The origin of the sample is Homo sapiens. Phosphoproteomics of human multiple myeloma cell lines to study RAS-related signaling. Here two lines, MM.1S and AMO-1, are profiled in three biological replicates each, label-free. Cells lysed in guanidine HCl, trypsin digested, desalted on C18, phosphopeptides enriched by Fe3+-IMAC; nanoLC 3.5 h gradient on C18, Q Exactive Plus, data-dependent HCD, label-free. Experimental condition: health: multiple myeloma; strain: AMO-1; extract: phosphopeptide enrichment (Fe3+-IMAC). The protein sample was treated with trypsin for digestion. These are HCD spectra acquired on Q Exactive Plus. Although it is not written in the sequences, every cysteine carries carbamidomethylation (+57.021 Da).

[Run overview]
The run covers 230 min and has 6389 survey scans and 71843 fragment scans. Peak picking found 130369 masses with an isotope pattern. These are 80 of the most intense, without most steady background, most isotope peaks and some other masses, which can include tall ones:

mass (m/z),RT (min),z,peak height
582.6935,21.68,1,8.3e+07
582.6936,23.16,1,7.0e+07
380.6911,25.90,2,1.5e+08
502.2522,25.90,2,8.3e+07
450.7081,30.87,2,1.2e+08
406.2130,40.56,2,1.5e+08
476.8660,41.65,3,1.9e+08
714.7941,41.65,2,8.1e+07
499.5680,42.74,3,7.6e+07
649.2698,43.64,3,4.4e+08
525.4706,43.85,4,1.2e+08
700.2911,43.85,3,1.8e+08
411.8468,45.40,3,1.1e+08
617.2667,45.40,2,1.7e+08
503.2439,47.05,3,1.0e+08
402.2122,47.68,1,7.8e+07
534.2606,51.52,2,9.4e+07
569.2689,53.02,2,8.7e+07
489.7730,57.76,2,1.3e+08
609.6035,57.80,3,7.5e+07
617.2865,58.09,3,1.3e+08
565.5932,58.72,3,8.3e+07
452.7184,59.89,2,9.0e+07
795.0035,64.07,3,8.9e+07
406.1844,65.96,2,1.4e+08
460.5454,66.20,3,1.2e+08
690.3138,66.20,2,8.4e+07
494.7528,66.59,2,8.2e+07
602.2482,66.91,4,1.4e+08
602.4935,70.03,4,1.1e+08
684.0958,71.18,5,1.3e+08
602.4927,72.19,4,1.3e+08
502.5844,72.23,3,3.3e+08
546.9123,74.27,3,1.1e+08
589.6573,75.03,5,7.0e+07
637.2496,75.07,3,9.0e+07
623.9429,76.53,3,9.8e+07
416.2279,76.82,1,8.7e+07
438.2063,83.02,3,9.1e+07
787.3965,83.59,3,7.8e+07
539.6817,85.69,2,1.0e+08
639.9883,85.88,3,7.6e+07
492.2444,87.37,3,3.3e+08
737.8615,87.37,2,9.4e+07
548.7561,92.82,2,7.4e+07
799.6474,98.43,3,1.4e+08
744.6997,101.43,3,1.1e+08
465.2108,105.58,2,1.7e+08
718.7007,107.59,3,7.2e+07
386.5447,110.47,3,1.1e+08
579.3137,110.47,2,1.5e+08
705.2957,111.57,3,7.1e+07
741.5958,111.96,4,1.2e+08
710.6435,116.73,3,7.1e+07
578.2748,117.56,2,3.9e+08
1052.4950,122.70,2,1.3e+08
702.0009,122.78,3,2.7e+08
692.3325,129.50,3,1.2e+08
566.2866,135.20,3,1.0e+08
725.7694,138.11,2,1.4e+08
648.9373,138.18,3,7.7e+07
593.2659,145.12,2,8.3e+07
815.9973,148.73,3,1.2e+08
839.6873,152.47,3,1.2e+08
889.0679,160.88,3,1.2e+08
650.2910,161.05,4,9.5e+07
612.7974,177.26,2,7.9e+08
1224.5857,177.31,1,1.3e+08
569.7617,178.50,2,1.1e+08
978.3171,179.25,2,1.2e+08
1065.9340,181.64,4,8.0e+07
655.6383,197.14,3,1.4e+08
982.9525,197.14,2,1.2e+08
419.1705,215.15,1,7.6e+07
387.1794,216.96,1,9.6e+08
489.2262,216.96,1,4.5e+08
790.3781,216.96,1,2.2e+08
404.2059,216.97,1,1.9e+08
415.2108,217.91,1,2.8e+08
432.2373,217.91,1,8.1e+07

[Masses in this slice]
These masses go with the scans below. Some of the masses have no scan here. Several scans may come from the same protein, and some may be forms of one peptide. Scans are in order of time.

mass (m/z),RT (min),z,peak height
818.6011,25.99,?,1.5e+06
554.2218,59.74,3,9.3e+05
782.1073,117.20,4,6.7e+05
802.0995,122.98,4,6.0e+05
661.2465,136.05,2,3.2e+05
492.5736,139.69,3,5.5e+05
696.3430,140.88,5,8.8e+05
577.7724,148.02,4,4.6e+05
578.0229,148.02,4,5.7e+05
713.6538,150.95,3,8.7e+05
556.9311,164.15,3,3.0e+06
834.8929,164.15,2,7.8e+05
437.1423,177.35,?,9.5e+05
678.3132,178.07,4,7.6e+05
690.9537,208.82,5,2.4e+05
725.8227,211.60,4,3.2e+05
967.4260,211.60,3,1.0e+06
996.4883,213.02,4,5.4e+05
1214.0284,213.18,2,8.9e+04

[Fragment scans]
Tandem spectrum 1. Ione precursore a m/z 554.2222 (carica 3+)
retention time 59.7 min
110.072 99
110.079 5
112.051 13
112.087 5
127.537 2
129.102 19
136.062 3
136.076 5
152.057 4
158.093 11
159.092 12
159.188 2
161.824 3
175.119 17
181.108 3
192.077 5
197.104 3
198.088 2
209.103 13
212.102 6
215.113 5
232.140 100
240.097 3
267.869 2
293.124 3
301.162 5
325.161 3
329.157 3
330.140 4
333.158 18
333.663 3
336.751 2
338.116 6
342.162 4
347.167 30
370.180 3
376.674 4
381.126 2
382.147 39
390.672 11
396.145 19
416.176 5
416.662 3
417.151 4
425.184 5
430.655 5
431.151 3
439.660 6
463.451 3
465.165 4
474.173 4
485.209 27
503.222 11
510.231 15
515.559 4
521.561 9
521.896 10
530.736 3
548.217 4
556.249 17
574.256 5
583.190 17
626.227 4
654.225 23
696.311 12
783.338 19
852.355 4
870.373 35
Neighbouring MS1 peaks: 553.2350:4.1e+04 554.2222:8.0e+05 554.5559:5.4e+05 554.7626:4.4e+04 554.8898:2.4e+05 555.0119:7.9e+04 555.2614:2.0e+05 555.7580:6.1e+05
Possible identities:
#1 GRSS(+79.97)DAHSSWYN(+0.98)GR: 80%
Annotation: 110.072 = imm H | 112.087 = imm R-NH3 | 136.076 = imm Y | 158.093 = y1-NH3+ | 159.092 = imm W | 175.119 = y1+ | 181.108 = internal AH-CO | 197.104 = b2-NH3+ | 209.103 = internal AH | 215.113 = y2-NH3+ | 232.140 = y2+ | 301.162 = b3+ | 329.157 = y3-H2O+ | 330.140 = y3-NH3+ | 347.167 = y3+ | 370.180 = b4-H3PO4+ | 390.672 = b8-H3PO4++ | 396.145 = b7++ | 430.655 = b8-H2O++ | 431.151 = b8-NH3++ | 439.660 = b8++ | 474.173 = b9-H2O++ | 485.209 = b5-H3PO4+ | 510.231 = y4+ | 521.561 = prec-H3PO4+++ | 521.896 = prec-H3PO4+++ iso1 | 530.736 = y9-H2O++ | 548.217 = prec-H2O+++ | 556.249 = b6-H3PO4+ | 583.190 = b5+ | 626.227 = a6+ | 654.225 = b6+ | 696.311 = y5+ | 783.338 = y6+ | 870.373 = y7+

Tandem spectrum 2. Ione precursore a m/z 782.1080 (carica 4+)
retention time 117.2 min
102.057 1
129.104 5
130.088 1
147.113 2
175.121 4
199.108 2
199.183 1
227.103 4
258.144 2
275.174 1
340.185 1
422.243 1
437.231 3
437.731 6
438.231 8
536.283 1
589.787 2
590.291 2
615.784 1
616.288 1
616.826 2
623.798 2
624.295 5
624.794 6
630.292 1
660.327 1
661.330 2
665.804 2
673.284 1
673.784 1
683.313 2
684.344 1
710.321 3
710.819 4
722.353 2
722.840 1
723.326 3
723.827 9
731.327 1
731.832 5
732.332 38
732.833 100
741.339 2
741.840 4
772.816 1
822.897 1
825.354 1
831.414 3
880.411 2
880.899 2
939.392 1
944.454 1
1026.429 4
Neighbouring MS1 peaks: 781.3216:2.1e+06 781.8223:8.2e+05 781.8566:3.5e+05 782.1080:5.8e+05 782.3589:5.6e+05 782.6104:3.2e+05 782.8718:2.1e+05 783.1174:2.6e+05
Possible identities:
#1 VKKNS(+79.97)VHEQEAINSDPELSNCENFQK picked at isotope +1: 90%
Annotation: 130.088 = y1-NH3+ | 147.113 = y1+ | 258.144 = y2-NH3+ | 275.174 = y2+ | 422.243 = y3+ | 536.283 = y4+ | 616.826 = b11-H3PO4++ | 630.292 = b10++ | 665.804 = b11++ | 683.313 = y11++ | 722.353 = b12++ | 822.897 = b14++ | 825.354 = y6+ | 831.414 = b15-H3PO4++ | 880.411 = b15++ | 939.392 = y7+ | 944.454 = b17-H3PO4++ | 1026.429 = y8+

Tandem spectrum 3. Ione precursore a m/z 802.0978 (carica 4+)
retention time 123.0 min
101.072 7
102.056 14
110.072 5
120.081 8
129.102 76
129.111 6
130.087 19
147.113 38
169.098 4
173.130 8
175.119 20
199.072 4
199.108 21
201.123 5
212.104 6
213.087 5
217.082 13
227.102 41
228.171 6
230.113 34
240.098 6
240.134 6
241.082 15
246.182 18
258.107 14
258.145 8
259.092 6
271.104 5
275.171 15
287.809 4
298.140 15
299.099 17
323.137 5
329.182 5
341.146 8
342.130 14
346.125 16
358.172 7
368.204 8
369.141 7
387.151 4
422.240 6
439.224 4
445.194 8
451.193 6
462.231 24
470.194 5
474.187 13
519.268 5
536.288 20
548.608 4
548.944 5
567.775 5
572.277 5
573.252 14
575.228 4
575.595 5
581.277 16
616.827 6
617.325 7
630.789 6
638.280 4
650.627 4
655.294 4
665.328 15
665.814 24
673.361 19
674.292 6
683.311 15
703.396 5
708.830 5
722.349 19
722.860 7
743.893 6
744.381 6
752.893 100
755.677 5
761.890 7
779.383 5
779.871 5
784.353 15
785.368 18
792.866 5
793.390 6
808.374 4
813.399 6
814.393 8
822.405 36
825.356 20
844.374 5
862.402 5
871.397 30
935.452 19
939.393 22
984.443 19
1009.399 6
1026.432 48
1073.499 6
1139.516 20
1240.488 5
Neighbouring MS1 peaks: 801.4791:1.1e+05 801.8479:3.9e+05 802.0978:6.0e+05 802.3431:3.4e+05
Possible identities:
#1 VKKNS(+79.97)VHEQEAINS(+79.97)DPELSNCENFQK picked at isotope +1: 98%
Annotation: 101.072 = imm Q | 102.056 = imm E | 110.072 = imm H | 120.081 = imm F | 129.102 = y1-H2O+ | 130.087 = y1-NH3+ | 147.113 = y1+ | 228.171 = b2+ | 258.145 = y2-NH3+ | 275.171 = y2+ | 342.130 = internal DPE | 369.141 = internal EQE-H2O | 387.151 = internal EQE | 422.240 = y3+ | 536.288 = y4+ | 575.595 = b14+++ | 616.827 = b11-H3PO4++ | 617.325 = b11-H3PO4++ iso1 | 665.328 = y5+ | 665.814 = b11++ | 673.361 = b12-H3PO4++ | 674.292 = y11-H2O++ | 683.311 = y11++ | 722.349 = b12++ | 779.383 = b13++ | 825.356 = y6+ | 871.397 = b15-H3PO4++ | 939.393 = y7+ | 984.443 = b17-H3PO4++ | 1009.399 = y8-NH3+ | 1026.432 = y8+ | 1139.516 = y9+

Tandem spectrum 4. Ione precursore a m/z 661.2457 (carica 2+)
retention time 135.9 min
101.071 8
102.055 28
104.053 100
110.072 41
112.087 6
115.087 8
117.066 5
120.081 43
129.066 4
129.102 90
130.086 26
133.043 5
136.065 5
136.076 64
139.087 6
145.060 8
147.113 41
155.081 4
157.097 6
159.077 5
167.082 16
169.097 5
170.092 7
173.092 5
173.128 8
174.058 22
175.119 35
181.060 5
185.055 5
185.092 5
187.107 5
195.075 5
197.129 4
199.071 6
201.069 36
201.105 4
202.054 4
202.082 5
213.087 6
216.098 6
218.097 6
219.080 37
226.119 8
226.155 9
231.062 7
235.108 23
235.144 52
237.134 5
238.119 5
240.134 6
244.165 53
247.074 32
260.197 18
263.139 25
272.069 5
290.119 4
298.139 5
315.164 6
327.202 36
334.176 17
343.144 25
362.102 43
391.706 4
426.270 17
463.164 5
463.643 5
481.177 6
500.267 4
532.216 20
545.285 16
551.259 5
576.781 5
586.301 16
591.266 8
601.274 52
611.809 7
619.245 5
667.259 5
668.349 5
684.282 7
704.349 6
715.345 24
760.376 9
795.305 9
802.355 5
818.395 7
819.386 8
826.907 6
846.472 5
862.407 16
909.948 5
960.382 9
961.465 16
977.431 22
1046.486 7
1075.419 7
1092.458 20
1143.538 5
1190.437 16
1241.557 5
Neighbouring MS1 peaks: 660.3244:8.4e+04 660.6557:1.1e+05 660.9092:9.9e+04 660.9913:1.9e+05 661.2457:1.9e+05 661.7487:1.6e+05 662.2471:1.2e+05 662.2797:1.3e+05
Possible identities:
#1 MDDFECVT(+79.97)PK: 99%
Annotation: 102.055 = imm E | 104.053 = imm M | 120.081 = imm F | 129.102 = y1-H2O+ | 130.086 = y1-NH3+ | 133.043 = imm C(cam) | 147.113 = y1+ | 219.080 = a2+ | 226.155 = y2-H2O+ | 244.165 = y2+ | 247.074 = b2+ | 327.202 = y3-H3PO4+ | 362.102 = b3+ | 426.270 = y4-H3PO4+ | 586.301 = y5-H3PO4+ | 667.259 = y5-NH3+ | 684.282 = y5+ | 715.345 = y6-H3PO4+ | 795.305 = y6-H2O+ | 862.407 = y7-H3PO4+ | 960.382 = y7+ | 977.431 = y8-H3PO4+ | 1075.419 = y8+ | 1092.458 = y9-H3PO4+ | 1190.437 = y9+

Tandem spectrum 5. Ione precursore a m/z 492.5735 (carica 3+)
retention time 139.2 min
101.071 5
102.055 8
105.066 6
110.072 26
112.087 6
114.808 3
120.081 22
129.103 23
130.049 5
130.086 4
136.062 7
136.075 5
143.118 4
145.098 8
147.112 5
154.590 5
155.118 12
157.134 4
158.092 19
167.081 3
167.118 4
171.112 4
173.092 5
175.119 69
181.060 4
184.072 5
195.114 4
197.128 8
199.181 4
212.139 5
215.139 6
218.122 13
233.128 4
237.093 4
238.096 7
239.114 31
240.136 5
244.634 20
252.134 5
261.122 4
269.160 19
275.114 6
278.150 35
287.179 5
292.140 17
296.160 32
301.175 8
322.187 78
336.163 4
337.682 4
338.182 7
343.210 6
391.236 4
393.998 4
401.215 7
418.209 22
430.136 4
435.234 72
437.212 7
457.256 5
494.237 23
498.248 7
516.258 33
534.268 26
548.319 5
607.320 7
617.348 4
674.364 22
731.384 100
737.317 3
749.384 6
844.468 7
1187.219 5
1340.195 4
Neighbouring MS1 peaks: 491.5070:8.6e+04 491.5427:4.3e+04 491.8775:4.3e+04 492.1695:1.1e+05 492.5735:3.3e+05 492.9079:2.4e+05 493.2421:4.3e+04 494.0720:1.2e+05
Possible identities:
#1 HTPPTIGGS(+79.97)LPYR: 99%
Annotation: 110.072 = imm H | 112.087 = imm R-NH3 | 136.075 = imm Y | 143.118 = internal IG-CO | 158.092 = y1-NH3+ | 167.118 = internal PP-CO | 171.112 = internal IG | 175.119 = y1+ | 195.114 = internal PP | 197.128 = internal TI-H2O | 215.139 = internal TI | 218.122 = y3++ | 233.128 = internal PY-CO | 239.114 = b2+ | 261.122 = internal PY | 278.150 = internal TPP-H2O | 296.160 = internal TPP | 336.163 = b3+ | 337.682 = y6-H3PO4++ | 338.182 = y2+ | 418.209 = y3-NH3+ | 435.234 = y3+ | 516.258 = b5-H2O+ | 534.268 = b5+ | 548.319 = y4+ | 617.348 = y5-H3PO4+ | 674.364 = y6-H3PO4+ | 731.384 = y7-H3PO4+ | 844.468 = y8-H3PO4+

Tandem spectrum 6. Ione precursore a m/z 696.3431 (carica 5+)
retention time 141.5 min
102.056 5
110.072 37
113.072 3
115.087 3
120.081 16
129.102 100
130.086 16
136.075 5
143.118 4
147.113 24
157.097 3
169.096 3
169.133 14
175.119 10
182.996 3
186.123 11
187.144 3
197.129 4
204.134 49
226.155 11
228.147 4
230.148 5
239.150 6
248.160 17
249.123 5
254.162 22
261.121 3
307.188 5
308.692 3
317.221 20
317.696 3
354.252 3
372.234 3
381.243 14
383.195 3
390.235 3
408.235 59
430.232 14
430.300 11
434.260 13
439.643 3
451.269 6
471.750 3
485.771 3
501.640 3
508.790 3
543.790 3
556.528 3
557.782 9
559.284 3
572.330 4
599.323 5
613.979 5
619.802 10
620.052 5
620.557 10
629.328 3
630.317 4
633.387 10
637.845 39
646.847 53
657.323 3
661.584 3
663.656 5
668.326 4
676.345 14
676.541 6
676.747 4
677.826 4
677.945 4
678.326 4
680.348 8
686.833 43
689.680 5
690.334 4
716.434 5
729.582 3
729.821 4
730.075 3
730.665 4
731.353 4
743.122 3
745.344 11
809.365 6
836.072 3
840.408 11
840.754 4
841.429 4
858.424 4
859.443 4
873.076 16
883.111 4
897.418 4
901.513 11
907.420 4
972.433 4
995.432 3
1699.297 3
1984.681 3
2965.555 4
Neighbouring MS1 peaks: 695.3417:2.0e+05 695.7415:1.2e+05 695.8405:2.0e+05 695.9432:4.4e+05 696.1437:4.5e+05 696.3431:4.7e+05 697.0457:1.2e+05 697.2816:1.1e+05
Possible identities: no confident match

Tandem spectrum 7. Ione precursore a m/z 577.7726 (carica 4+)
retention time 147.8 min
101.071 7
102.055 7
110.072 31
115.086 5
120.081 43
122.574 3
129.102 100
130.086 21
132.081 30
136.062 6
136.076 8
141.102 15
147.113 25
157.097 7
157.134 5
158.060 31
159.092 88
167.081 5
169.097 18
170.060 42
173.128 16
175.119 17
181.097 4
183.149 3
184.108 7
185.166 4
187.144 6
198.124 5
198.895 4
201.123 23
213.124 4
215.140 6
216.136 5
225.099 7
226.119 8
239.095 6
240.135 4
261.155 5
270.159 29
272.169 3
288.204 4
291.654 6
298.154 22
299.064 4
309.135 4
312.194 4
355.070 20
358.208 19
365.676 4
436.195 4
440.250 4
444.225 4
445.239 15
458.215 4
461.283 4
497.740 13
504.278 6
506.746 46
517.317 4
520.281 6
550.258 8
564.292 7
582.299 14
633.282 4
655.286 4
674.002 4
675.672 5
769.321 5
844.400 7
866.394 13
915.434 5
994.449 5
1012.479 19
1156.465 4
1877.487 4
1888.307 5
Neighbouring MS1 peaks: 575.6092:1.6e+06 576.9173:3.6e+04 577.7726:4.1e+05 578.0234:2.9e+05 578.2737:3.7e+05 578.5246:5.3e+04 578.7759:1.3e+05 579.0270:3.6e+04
Possible identities:
#1 WKELS(+79.97)KEDLSPAFDHSPNK: 80%
#2 WKELSKEDLS(+79.97)PAFDHSPNK: 20%
The doubt is over which residue is modified.
Annotation, taking the likeliest candidate: 102.055 = imm E | 110.072 = imm H | 120.081 = imm F | 129.102 = y1-H2O+ | 130.086 = y1-NH3+ | 141.102 = internal PA-CO | 147.113 = y1+ | 159.092 = imm W | 169.097 = internal PA | 173.128 = internal LS-CO | 201.123 = internal LS | 225.099 = internal HS | 261.155 = y2+ | 291.654 = y5++ | 298.154 = b2-NH3+ | 358.208 = y3+ | 436.195 = internal HSPN | 444.225 = b3+ | 445.239 = y4+ | 458.215 = y8++ | 497.740 = y9-H2O++ | 506.746 = y9++ | 550.258 = y10++ | 564.292 = y5-H2O+ | 582.299 = y5+ | 655.286 = internal PAFDHS | 844.400 = y7+ | 915.434 = y8+ | 1012.479 = y9+

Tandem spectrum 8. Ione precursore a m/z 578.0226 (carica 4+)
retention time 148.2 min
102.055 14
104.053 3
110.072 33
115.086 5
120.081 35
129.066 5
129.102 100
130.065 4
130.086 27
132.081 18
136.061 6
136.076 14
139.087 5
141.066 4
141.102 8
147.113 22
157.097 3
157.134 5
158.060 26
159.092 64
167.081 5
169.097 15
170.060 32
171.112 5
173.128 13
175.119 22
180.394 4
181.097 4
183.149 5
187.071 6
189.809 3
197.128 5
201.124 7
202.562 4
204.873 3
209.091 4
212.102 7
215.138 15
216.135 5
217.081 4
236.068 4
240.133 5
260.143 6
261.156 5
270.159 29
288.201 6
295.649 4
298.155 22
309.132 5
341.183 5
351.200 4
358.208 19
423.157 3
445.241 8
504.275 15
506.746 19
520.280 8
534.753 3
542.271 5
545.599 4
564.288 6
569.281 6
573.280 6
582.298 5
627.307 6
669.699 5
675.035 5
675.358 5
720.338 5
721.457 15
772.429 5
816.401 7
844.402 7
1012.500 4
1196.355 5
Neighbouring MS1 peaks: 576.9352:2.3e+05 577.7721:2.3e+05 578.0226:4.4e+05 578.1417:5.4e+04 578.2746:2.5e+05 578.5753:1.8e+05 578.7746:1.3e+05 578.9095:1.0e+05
Possible identities:
#1 WKELSKEDLS(+79.97)PAFDHSPNK picked at isotope +1: 80%
#2 WKELS(+79.97)KEDLSPAFDHSPNK picked at isotope +1: 10%
The doubt is over which residue is modified.
Annotation, taking the likeliest candidate: 102.055 = imm E | 110.072 = imm H | 120.081 = imm F | 129.102 = y1-H2O+ | 130.086 = y1-NH3+ | 147.113 = y1+ | 159.092 = imm W | 261.156 = y2+ | 298.155 = b2-NH3+ | 341.183 = y3-NH3+ | 358.208 = y3+ | 445.241 = y4+ | 506.746 = y9++ | 564.288 = y5-H2O+ | 582.298 = y5+ | 627.307 = b5-NH3+ | 772.429 = b6+ | 844.402 = y7+

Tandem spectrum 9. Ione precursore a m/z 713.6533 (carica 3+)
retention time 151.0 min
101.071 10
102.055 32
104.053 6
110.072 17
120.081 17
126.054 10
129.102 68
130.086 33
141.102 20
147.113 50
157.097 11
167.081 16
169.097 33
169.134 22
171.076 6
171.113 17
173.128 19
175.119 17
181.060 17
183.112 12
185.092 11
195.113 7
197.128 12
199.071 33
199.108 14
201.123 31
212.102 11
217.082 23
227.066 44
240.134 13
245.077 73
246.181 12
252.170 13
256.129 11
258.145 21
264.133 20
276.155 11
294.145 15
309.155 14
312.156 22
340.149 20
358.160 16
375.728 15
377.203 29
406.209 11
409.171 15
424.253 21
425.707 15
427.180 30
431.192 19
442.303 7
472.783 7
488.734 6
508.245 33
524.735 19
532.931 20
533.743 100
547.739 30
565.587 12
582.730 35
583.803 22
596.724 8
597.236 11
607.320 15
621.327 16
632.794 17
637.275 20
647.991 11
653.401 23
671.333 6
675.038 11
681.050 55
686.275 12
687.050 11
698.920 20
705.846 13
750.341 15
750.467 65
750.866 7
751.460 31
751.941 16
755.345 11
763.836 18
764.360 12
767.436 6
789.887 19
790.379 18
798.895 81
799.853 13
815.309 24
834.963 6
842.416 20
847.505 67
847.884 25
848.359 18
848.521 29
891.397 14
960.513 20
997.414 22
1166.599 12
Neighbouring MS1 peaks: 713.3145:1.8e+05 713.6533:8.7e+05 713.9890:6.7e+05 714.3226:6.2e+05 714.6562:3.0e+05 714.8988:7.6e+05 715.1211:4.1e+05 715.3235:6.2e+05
Possible identities:
#1 EDLSPAFDHS(+79.97)PNKIMTEK: 99%
Annotation: 102.055 = a1+ | 104.053 = imm M | 110.072 = imm H | 120.081 = imm F | 129.102 = y1-H2O+ | 130.086 = y1-NH3+ | 147.113 = y1+ | 217.082 = a2+ | 227.066 = b2-H2O+ | 245.077 = b2+ | 256.129 = internal SPA | 258.145 = y2-H2O+ | 276.155 = y2+ | 340.149 = b3-H2O+ | 358.160 = b3+ | 377.203 = y3+ | 427.180 = b4-H2O+ | 431.192 = internal PAFD | 508.245 = y4+ | 583.803 = y10-H3PO4++ | 621.327 = y5+ | 632.794 = y10++ | 763.836 = y12++ | 798.895 = y14-H3PO4++ | 842.416 = y15-H3PO4++ | 847.884 = y14++ | 891.397 = y15++ | 960.513 = y8+ | 1166.599 = y10-H3PO4+

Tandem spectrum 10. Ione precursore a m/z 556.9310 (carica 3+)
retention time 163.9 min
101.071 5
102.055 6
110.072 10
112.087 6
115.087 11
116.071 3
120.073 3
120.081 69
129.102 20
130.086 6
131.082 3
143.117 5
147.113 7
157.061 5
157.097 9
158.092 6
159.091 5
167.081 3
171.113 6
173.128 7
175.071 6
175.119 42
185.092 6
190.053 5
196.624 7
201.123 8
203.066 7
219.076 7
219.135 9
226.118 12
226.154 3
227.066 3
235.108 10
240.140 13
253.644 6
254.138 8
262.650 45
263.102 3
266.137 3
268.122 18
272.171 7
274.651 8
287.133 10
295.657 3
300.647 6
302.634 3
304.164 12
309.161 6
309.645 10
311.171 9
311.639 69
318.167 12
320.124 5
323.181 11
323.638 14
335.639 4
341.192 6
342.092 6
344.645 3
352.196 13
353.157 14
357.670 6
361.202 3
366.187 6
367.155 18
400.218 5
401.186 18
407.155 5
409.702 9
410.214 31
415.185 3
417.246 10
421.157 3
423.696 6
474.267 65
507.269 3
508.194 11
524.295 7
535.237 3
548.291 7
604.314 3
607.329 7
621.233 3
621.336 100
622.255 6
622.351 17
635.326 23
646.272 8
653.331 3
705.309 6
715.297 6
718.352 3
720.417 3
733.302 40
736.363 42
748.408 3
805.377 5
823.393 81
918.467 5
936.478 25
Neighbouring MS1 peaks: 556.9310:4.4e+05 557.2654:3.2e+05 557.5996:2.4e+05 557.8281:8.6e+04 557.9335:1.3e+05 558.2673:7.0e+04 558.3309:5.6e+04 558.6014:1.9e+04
Possible identities:
#1 SPRS(+79.97)PQLSDFGLER: 85%
#2 S(+79.97)PRSPQLSDFGLER: 15%
The doubt is over which residue is modified.
Annotation, taking the likeliest candidate: 101.071 = imm Q | 102.055 = imm E | 112.087 = imm R-NH3 | 120.081 = imm F | 143.117 = internal GL-CO | 157.097 = a2+ | 158.092 = y1-NH3+ | 167.081 = b2-H2O+ | 171.113 = internal GL | 173.128 = internal LS-CO | 175.071 = internal SD-CO | 175.119 = y1+ | 185.092 = b2+ | 201.123 = internal LS | 203.066 = internal SD | 226.118 = internal PQ | 235.108 = internal DF-CO | 254.138 = b5-H3PO4++ | 263.102 = internal DF | 287.133 = y2-NH3+ | 304.164 = y2+ | 311.171 = y5++ | 318.167 = b6-H3PO4++ | 320.124 = internal DFG | 323.181 = b3-H2O+ | 341.192 = b3+ | 367.155 = b6++ | 400.218 = y3-NH3+ | 407.155 = internal SDFG | 410.214 = b4-H3PO4+ | 415.185 = b7-NH3++ | 417.246 = y3+ | 421.157 = internal PRS(+79.97) | 423.696 = b7++ | 474.267 = y4+ | 507.269 = b5-H3PO4+ | 508.194 = b4+ | 604.314 = y5-NH3+ | 621.336 = y5+ | 635.326 = b6-H3PO4+ | 646.272 = internal PRS(+79.97)PQ | 705.309 = a6+ | 715.297 = b6-H2O+ | 718.352 = y6-H2O+ | 733.302 = b6+ | 736.363 = y6+ | 748.408 = b7-H3PO4+ | 805.377 = y7-H2O+ | 823.393 = y7+ | 918.467 = y8-H2O+ | 936.478 = y8+

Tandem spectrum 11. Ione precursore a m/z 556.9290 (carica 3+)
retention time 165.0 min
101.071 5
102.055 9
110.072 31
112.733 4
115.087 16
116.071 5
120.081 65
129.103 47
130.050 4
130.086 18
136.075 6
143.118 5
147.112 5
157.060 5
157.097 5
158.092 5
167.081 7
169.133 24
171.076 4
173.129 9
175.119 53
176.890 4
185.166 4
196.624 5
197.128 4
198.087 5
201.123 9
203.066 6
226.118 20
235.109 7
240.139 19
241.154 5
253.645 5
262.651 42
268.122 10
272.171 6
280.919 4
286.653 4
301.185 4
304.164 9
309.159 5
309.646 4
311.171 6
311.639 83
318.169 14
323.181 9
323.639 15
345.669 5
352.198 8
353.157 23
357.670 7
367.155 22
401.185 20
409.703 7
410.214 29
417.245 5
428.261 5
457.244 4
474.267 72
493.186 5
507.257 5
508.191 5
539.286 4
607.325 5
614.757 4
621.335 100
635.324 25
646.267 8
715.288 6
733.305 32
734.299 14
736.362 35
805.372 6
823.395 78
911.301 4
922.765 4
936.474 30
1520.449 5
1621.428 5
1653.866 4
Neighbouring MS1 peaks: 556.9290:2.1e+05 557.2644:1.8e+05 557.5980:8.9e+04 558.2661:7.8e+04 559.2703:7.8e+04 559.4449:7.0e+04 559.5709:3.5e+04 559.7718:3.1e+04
The same precursor as scan 10. A modification may sit on another residue here, which would move the fragments between the two sites. The peaks in common include scan 10's y2+, y3+, y4+, y5+, y5++, y6+, y7+ and y8+.
Possible identities:
#1 S(+79.97)PRSPQLSDFGLER: 80%
#2 SPRS(+79.97)PQLSDFGLER: 20%
The doubt is over which residue is modified.
Annotation, taking the likeliest candidate: 101.071 = imm Q | 102.055 = imm E | 120.081 = imm F | 158.092 = y1-NH3+ | 167.081 = b2-H3PO4+ | 173.129 = internal LS-CO | 175.119 = y1+ | 201.123 = internal LS | 203.066 = internal SD | 226.118 = internal PQ | 304.164 = y2+ | 311.171 = y5++ | 318.169 = b6-H3PO4++ | 323.181 = b3-H3PO4+ | 367.155 = b6++ | 410.214 = b4-H3PO4+ | 417.245 = y3+ | 457.244 = y4-NH3+ | 474.267 = y4+ | 508.191 = b4+ | 621.335 = y5+ | 635.324 = b6-H3PO4+ | 715.288 = b6-H2O+ | 733.305 = b6+ | 736.362 = y6+ | 823.395 = y7+ | 936.474 = y8+

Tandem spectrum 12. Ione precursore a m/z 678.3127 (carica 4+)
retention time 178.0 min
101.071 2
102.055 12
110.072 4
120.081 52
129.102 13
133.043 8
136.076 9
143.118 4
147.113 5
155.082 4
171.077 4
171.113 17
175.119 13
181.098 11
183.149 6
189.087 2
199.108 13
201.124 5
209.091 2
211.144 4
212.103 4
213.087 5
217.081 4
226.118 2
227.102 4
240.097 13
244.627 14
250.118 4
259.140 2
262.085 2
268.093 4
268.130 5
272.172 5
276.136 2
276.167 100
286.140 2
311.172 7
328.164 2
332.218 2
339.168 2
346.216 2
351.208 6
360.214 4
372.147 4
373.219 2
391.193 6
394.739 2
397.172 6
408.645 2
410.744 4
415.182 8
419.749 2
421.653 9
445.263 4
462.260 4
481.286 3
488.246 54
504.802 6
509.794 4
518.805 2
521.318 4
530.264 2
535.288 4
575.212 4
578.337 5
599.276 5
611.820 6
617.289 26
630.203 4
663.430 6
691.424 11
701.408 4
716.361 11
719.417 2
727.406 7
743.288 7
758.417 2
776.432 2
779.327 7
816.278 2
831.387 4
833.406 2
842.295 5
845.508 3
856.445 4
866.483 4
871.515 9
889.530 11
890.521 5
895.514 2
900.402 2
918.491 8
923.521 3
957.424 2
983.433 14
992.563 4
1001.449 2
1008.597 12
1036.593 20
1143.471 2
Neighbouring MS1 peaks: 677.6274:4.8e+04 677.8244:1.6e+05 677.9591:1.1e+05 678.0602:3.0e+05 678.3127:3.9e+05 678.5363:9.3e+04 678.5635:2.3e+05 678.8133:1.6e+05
Possible identities: not identified

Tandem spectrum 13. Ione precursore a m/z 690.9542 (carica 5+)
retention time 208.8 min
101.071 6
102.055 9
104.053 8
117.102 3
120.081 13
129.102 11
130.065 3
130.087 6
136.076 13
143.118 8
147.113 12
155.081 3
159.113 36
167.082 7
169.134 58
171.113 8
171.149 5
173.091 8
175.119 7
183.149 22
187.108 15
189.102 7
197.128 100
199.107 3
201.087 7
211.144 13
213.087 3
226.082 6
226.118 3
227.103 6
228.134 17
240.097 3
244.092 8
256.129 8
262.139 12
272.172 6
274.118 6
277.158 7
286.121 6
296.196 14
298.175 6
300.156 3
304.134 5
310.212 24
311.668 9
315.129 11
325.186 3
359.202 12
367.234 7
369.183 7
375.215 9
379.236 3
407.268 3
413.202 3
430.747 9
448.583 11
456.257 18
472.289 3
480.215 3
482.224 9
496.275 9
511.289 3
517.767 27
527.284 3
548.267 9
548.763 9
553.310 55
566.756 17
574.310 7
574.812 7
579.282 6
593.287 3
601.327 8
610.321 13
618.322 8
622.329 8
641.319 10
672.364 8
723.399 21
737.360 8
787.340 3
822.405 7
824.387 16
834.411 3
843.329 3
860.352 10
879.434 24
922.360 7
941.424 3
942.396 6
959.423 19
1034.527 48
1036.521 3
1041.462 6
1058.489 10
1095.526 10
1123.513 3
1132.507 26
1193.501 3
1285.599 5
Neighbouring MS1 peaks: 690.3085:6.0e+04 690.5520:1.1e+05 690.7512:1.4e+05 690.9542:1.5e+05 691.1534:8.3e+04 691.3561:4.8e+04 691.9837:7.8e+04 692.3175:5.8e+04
Possible identities:
#1 ATMAQNENVVVQPVVAENIPVIPLSDS(+79.97)PPPSR picked at isotope +2: 99%
Annotation: 101.071 = imm Q | 102.055 = imm E | 104.053 = imm M | 155.081 = b2-H2O+ | 173.091 = b2+ | 175.119 = y1+ | 277.158 = y5++ | 286.121 = b3-H2O+ | 296.196 = internal PVV | 298.175 = internal PLS | 300.156 = internal VAE | 304.134 = b3+ | 310.212 = internal IPV | 311.668 = y6-H3PO4++ | 315.129 = internal AEN | 325.186 = internal VQP | 359.202 = y3+ | 367.234 = internal PVVA | 369.183 = y7-H3PO4++ | 413.202 = internal PLSD | 456.257 = y4+ | 496.275 = internal PVVAE | 517.767 = y10-H3PO4++ | 553.310 = y5+ | 566.756 = y10++ | 574.310 = y11-H3PO4++ | 574.812 = y11-H3PO4++ iso1 | 610.321 = internal PVVAEN | 622.329 = y6-H3PO4+ | 672.364 = y13-H3PO4++ | 737.360 = y7-H3PO4+ | 824.387 = y8-H3PO4+ | 843.329 = b8-NH3+ | 860.352 = b8+ | 922.360 = y8+ | 941.424 = b9-H2O+ | 942.396 = b9-NH3+ | 959.423 = b9+ | 1034.527 = y10-H3PO4+ | 1041.462 = b10-NH3+ | 1058.489 = b10+ | 1132.507 = y10+ | 1285.599 = b12+

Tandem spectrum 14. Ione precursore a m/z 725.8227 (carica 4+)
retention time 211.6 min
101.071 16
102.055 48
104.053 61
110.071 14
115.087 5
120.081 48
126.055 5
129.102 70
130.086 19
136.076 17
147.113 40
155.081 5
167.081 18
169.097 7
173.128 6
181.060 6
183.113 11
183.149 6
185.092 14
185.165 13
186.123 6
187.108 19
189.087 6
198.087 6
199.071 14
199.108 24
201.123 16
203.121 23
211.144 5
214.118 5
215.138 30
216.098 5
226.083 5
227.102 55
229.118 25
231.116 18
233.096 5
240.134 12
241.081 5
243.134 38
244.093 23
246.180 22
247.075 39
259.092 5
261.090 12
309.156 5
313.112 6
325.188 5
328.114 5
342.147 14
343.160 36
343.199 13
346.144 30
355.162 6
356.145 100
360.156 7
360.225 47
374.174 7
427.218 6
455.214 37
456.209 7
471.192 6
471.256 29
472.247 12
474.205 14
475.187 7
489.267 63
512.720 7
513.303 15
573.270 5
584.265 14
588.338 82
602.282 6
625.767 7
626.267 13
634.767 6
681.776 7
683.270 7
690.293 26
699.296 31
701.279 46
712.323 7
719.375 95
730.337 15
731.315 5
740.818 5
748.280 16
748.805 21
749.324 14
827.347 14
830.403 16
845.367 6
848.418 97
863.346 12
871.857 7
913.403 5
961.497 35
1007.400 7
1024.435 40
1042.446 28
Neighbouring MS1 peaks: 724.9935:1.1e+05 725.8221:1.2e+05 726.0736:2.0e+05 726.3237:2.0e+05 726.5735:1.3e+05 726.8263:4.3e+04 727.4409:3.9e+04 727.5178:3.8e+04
Possible identities:
#1 ESEKQQDS(+79.97)QPEEVMDVLEMVENVK: 98%
Annotation: 101.071 = imm Q | 102.055 = a1+ | 104.053 = imm M | 129.102 = y1-H2O+ | 130.086 = y1-NH3+ | 147.113 = y1+ | 186.123 = internal NV-CO | 189.087 = a2+ | 199.071 = b2-H2O+ | 199.108 = internal PE-CO | 201.123 = internal EV-CO | 203.121 = internal VM-CO | 214.118 = internal NV | 215.138 = internal LE-CO | 216.098 = internal QD-CO | 227.102 = internal PE | 229.118 = internal EV | 231.116 = internal VM | 233.096 = internal EM-CO | 241.081 = internal EE-H2O | 243.134 = internal LE | 244.093 = internal QD | 246.180 = y2+ | 247.075 = internal MD | 259.092 = internal EE | 261.090 = internal EM | 328.114 = b3-H2O+ | 342.147 = internal EVM-H2O | 343.160 = internal VEN | 343.199 = y3-NH3+ | 346.144 = internal VMD | 355.162 = internal QPE | 356.145 = internal PEE | 360.156 = internal EVM | 360.225 = y3+ | 374.174 = internal LEM | 455.214 = internal PEEV | 456.209 = b4-H2O+ | 471.256 = y4-H2O+ | 472.247 = y4-NH3+ | 474.205 = internal MVEN | 475.187 = internal EVMD | 489.267 = y4+ | 584.265 = b5-H2O+ | 588.338 = y5+ | 602.282 = b5+ | 634.767 = b11-H3PO4++ | 699.296 = b12-H3PO4++ | 701.279 = internal PEEVMD | 712.323 = b6-H2O+ | 719.375 = y6+ | 730.337 = b6+ | 748.280 = b12++ | 827.347 = b7-H2O+ | 830.403 = y7-H2O+ | 845.367 = b7+ | 848.418 = y7+ | 863.346 = b14++ | 871.857 = b15-H3PO4++ | 961.497 = y8+ | 1042.446 = b9-H3PO4+

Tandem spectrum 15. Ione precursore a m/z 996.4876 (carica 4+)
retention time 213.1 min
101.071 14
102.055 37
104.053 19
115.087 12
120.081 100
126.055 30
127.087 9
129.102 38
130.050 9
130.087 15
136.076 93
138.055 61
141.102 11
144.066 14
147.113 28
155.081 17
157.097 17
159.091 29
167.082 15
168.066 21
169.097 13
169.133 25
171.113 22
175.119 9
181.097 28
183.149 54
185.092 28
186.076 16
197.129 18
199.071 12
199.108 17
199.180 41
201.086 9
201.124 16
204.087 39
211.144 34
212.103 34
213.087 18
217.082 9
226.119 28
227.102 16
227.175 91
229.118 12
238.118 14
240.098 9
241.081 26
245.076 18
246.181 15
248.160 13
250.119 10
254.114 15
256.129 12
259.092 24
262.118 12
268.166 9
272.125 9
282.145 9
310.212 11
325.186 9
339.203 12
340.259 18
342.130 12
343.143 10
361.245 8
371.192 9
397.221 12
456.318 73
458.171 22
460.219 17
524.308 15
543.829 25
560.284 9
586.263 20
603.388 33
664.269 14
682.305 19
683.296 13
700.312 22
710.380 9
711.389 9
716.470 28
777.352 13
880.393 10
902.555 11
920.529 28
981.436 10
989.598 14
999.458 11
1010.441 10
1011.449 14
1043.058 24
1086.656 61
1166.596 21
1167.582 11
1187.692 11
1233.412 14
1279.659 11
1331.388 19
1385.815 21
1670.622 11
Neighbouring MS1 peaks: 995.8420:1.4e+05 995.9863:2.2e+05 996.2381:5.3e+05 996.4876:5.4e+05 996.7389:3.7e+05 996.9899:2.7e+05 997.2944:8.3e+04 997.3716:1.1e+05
Possible identities:
#1 ILLPS(+79.97)FQDSEDDDDILPNMDKNPTTPSSVIFPLVK picked at isotope +2: 50%
#2 ILLPSFQDS(+79.97)EDDDDILPNMDKNPTTPSSVIFPLVK picked at isotope +2: 35%
The doubt is over which residue is modified.
Annotation, taking the likeliest candidate: 101.071 = imm Q | 102.055 = imm E | 104.053 = imm M | 120.081 = imm F | 129.102 = y1-H2O+ | 130.087 = y1-NH3+ | 147.113 = y1+ | 199.180 = a2+ | 227.175 = b2+ | 246.181 = y2+ | 254.114 = internal PSS-H2O | 272.125 = internal PSS | 310.212 = internal PLV | 325.186 = internal LPN | 340.259 = b3+ | 343.143 = internal PNM | 371.192 = internal PSSV | 456.318 = y4+ | 458.171 = internal PNMD | 543.829 = y10++ | 586.263 = internal PNMDK | 603.388 = y5+ | 700.312 = internal PNMDKN | 716.470 = y6+ | 902.555 = y8+ | 989.598 = y9+ | 1043.058 = y19++ | 1086.656 = y10+ | 1187.692 = y11+ | 1385.815 = y13+ | 1670.622 = b14+

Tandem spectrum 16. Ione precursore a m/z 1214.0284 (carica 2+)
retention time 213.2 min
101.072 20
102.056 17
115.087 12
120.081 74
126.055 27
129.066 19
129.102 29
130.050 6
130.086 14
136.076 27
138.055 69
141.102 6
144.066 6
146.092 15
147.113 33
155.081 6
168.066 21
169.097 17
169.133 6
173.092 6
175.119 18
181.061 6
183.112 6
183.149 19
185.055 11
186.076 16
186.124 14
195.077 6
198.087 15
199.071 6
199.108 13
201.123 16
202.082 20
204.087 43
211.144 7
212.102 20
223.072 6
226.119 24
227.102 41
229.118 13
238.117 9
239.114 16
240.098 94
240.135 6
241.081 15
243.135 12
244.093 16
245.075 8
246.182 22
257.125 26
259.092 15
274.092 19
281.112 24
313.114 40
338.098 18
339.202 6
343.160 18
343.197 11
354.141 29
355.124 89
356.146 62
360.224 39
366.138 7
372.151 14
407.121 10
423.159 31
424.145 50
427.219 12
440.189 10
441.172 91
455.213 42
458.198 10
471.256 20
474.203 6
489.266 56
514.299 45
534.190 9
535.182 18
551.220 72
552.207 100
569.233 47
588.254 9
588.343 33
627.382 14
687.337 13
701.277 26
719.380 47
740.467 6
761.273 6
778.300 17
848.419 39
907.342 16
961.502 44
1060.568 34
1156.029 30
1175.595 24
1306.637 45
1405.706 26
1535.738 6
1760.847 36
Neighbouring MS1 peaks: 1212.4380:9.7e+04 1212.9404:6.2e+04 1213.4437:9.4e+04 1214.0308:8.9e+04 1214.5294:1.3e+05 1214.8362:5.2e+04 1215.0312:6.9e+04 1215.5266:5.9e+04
Against scan 14, the neutral mass is about 473.22 Da lighter. The peaks in common include that scan's y1+, y2+, y3+, y4+, y6+, y7+ and y8+. Shifted by that mass: scan 14's b6+ to 257.125 (b2+ here), b7+ to 372.151 (b3+ here).
Possible identities:
#1 QQDS(+79.97)QPEEVMDVLEMVENVK: 99%
Annotation: 101.072 = a1+ | 102.056 = imm E | 129.102 = y1-H2O+ | 130.086 = y1-NH3+ | 147.113 = y1+ | 239.114 = b2-H2O+ | 240.098 = b2-NH3+ | 246.182 = y2+ | 257.125 = b2+ | 343.160 = internal VEN | 343.197 = y3-NH3+ | 354.141 = b3-H2O+ | 355.124 = b3-NH3+ | 356.146 = internal PEE | 360.224 = y3+ | 372.151 = b3+ | 441.172 = b4-H3PO4+ | 455.213 = internal PEEV | 471.256 = y4-H2O+ | 474.203 = internal MVEN | 489.266 = y4+ | 569.233 = b5-H3PO4+ | 701.277 = internal PEEVMD | 719.380 = y6+ | 848.419 = y7+ | 961.502 = y8+ | 1060.568 = y9+ | 1175.595 = y10+ | 1306.637 = y11+ | 1405.706 = y12+ | 1760.847 = y15+

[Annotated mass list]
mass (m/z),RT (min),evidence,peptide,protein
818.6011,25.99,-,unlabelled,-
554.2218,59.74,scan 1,GRSS(+79.97)DAHSSWYN(+0.98)GR (uncertain),"RBMX2, if the peptide is right"
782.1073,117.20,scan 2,VKKNS(+79.97)VHEQEAINSDPELSNCENFQK picked at isotope +1,SKA3
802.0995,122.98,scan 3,VKKNS(+79.97)VHEQEAINS(+79.97)DPELSNCENFQK picked at isotope +1,SKA3
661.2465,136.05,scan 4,MDDFECVT(+79.97)PK,SKA3
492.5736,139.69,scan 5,HTPPTIGGS(+79.97)LPYR,ABI2
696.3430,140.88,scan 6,unlabelled,-
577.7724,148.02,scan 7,WKELS(+79.97)KEDLSPAFDHSPNK (site uncertain),PTPN2 (or a close relative)
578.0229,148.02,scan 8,WKELSKEDLS(+79.97)PAFDHSPNK picked at isotope +1 (site uncertain),PTPN2 (or a close relative)
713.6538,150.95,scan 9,EDLSPAFDHS(+79.97)PNKIMTEK,PTPN2 (or a close relative)
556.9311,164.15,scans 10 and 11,SPRS(+79.97)PQLSDFGLER (site uncertain),SKA3
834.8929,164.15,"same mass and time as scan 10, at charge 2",SPRS(+79.97)PQLSDFGLER (site uncertain),SKA3
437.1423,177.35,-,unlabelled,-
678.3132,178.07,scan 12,unlabelled,-
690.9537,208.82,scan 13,ATMAQNENVVVQPVVAENIPVIPLSDS(+79.97)PPPSR picked at isotope +2,NKTR
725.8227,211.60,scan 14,ESEKQQDS(+79.97)QPEEVMDVLEMVENVK,PNN
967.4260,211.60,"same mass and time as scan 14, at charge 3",ESEKQQDS(+79.97)QPEEVMDVLEMVENVK,PNN
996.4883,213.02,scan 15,ILLPS(+79.97)FQDSEDDDDILPNMDKNPTTPSSVIFPLVK picked at isotope +2 (site uncertain),MIS18BP1
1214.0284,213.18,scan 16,QQDS(+79.97)QPEEVMDVLEMVENVK,PNN

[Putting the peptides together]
- Scans 2, 3, 4, 10 and 11: 3 peptides of Spindle and kinetochore-associated protein 3 (SKA3, Q8IX90). These scans cover residues 106-131, 152-165 and 210-219 of its 412 residues.
- Scans 7, 8 and 9: 2 peptides of Isoform 3 of Tyrosine-protein phosphatase non-receptor type 2 (PTPN2, P17706-3). These scans cover residues 289-312 of its 353 residues. Each could also come from a close relative.
- Scans 14 and 16: 2 peptides of Pinin (PNN, Q9H307). These scans cover residues 374-397 of its 717 residues.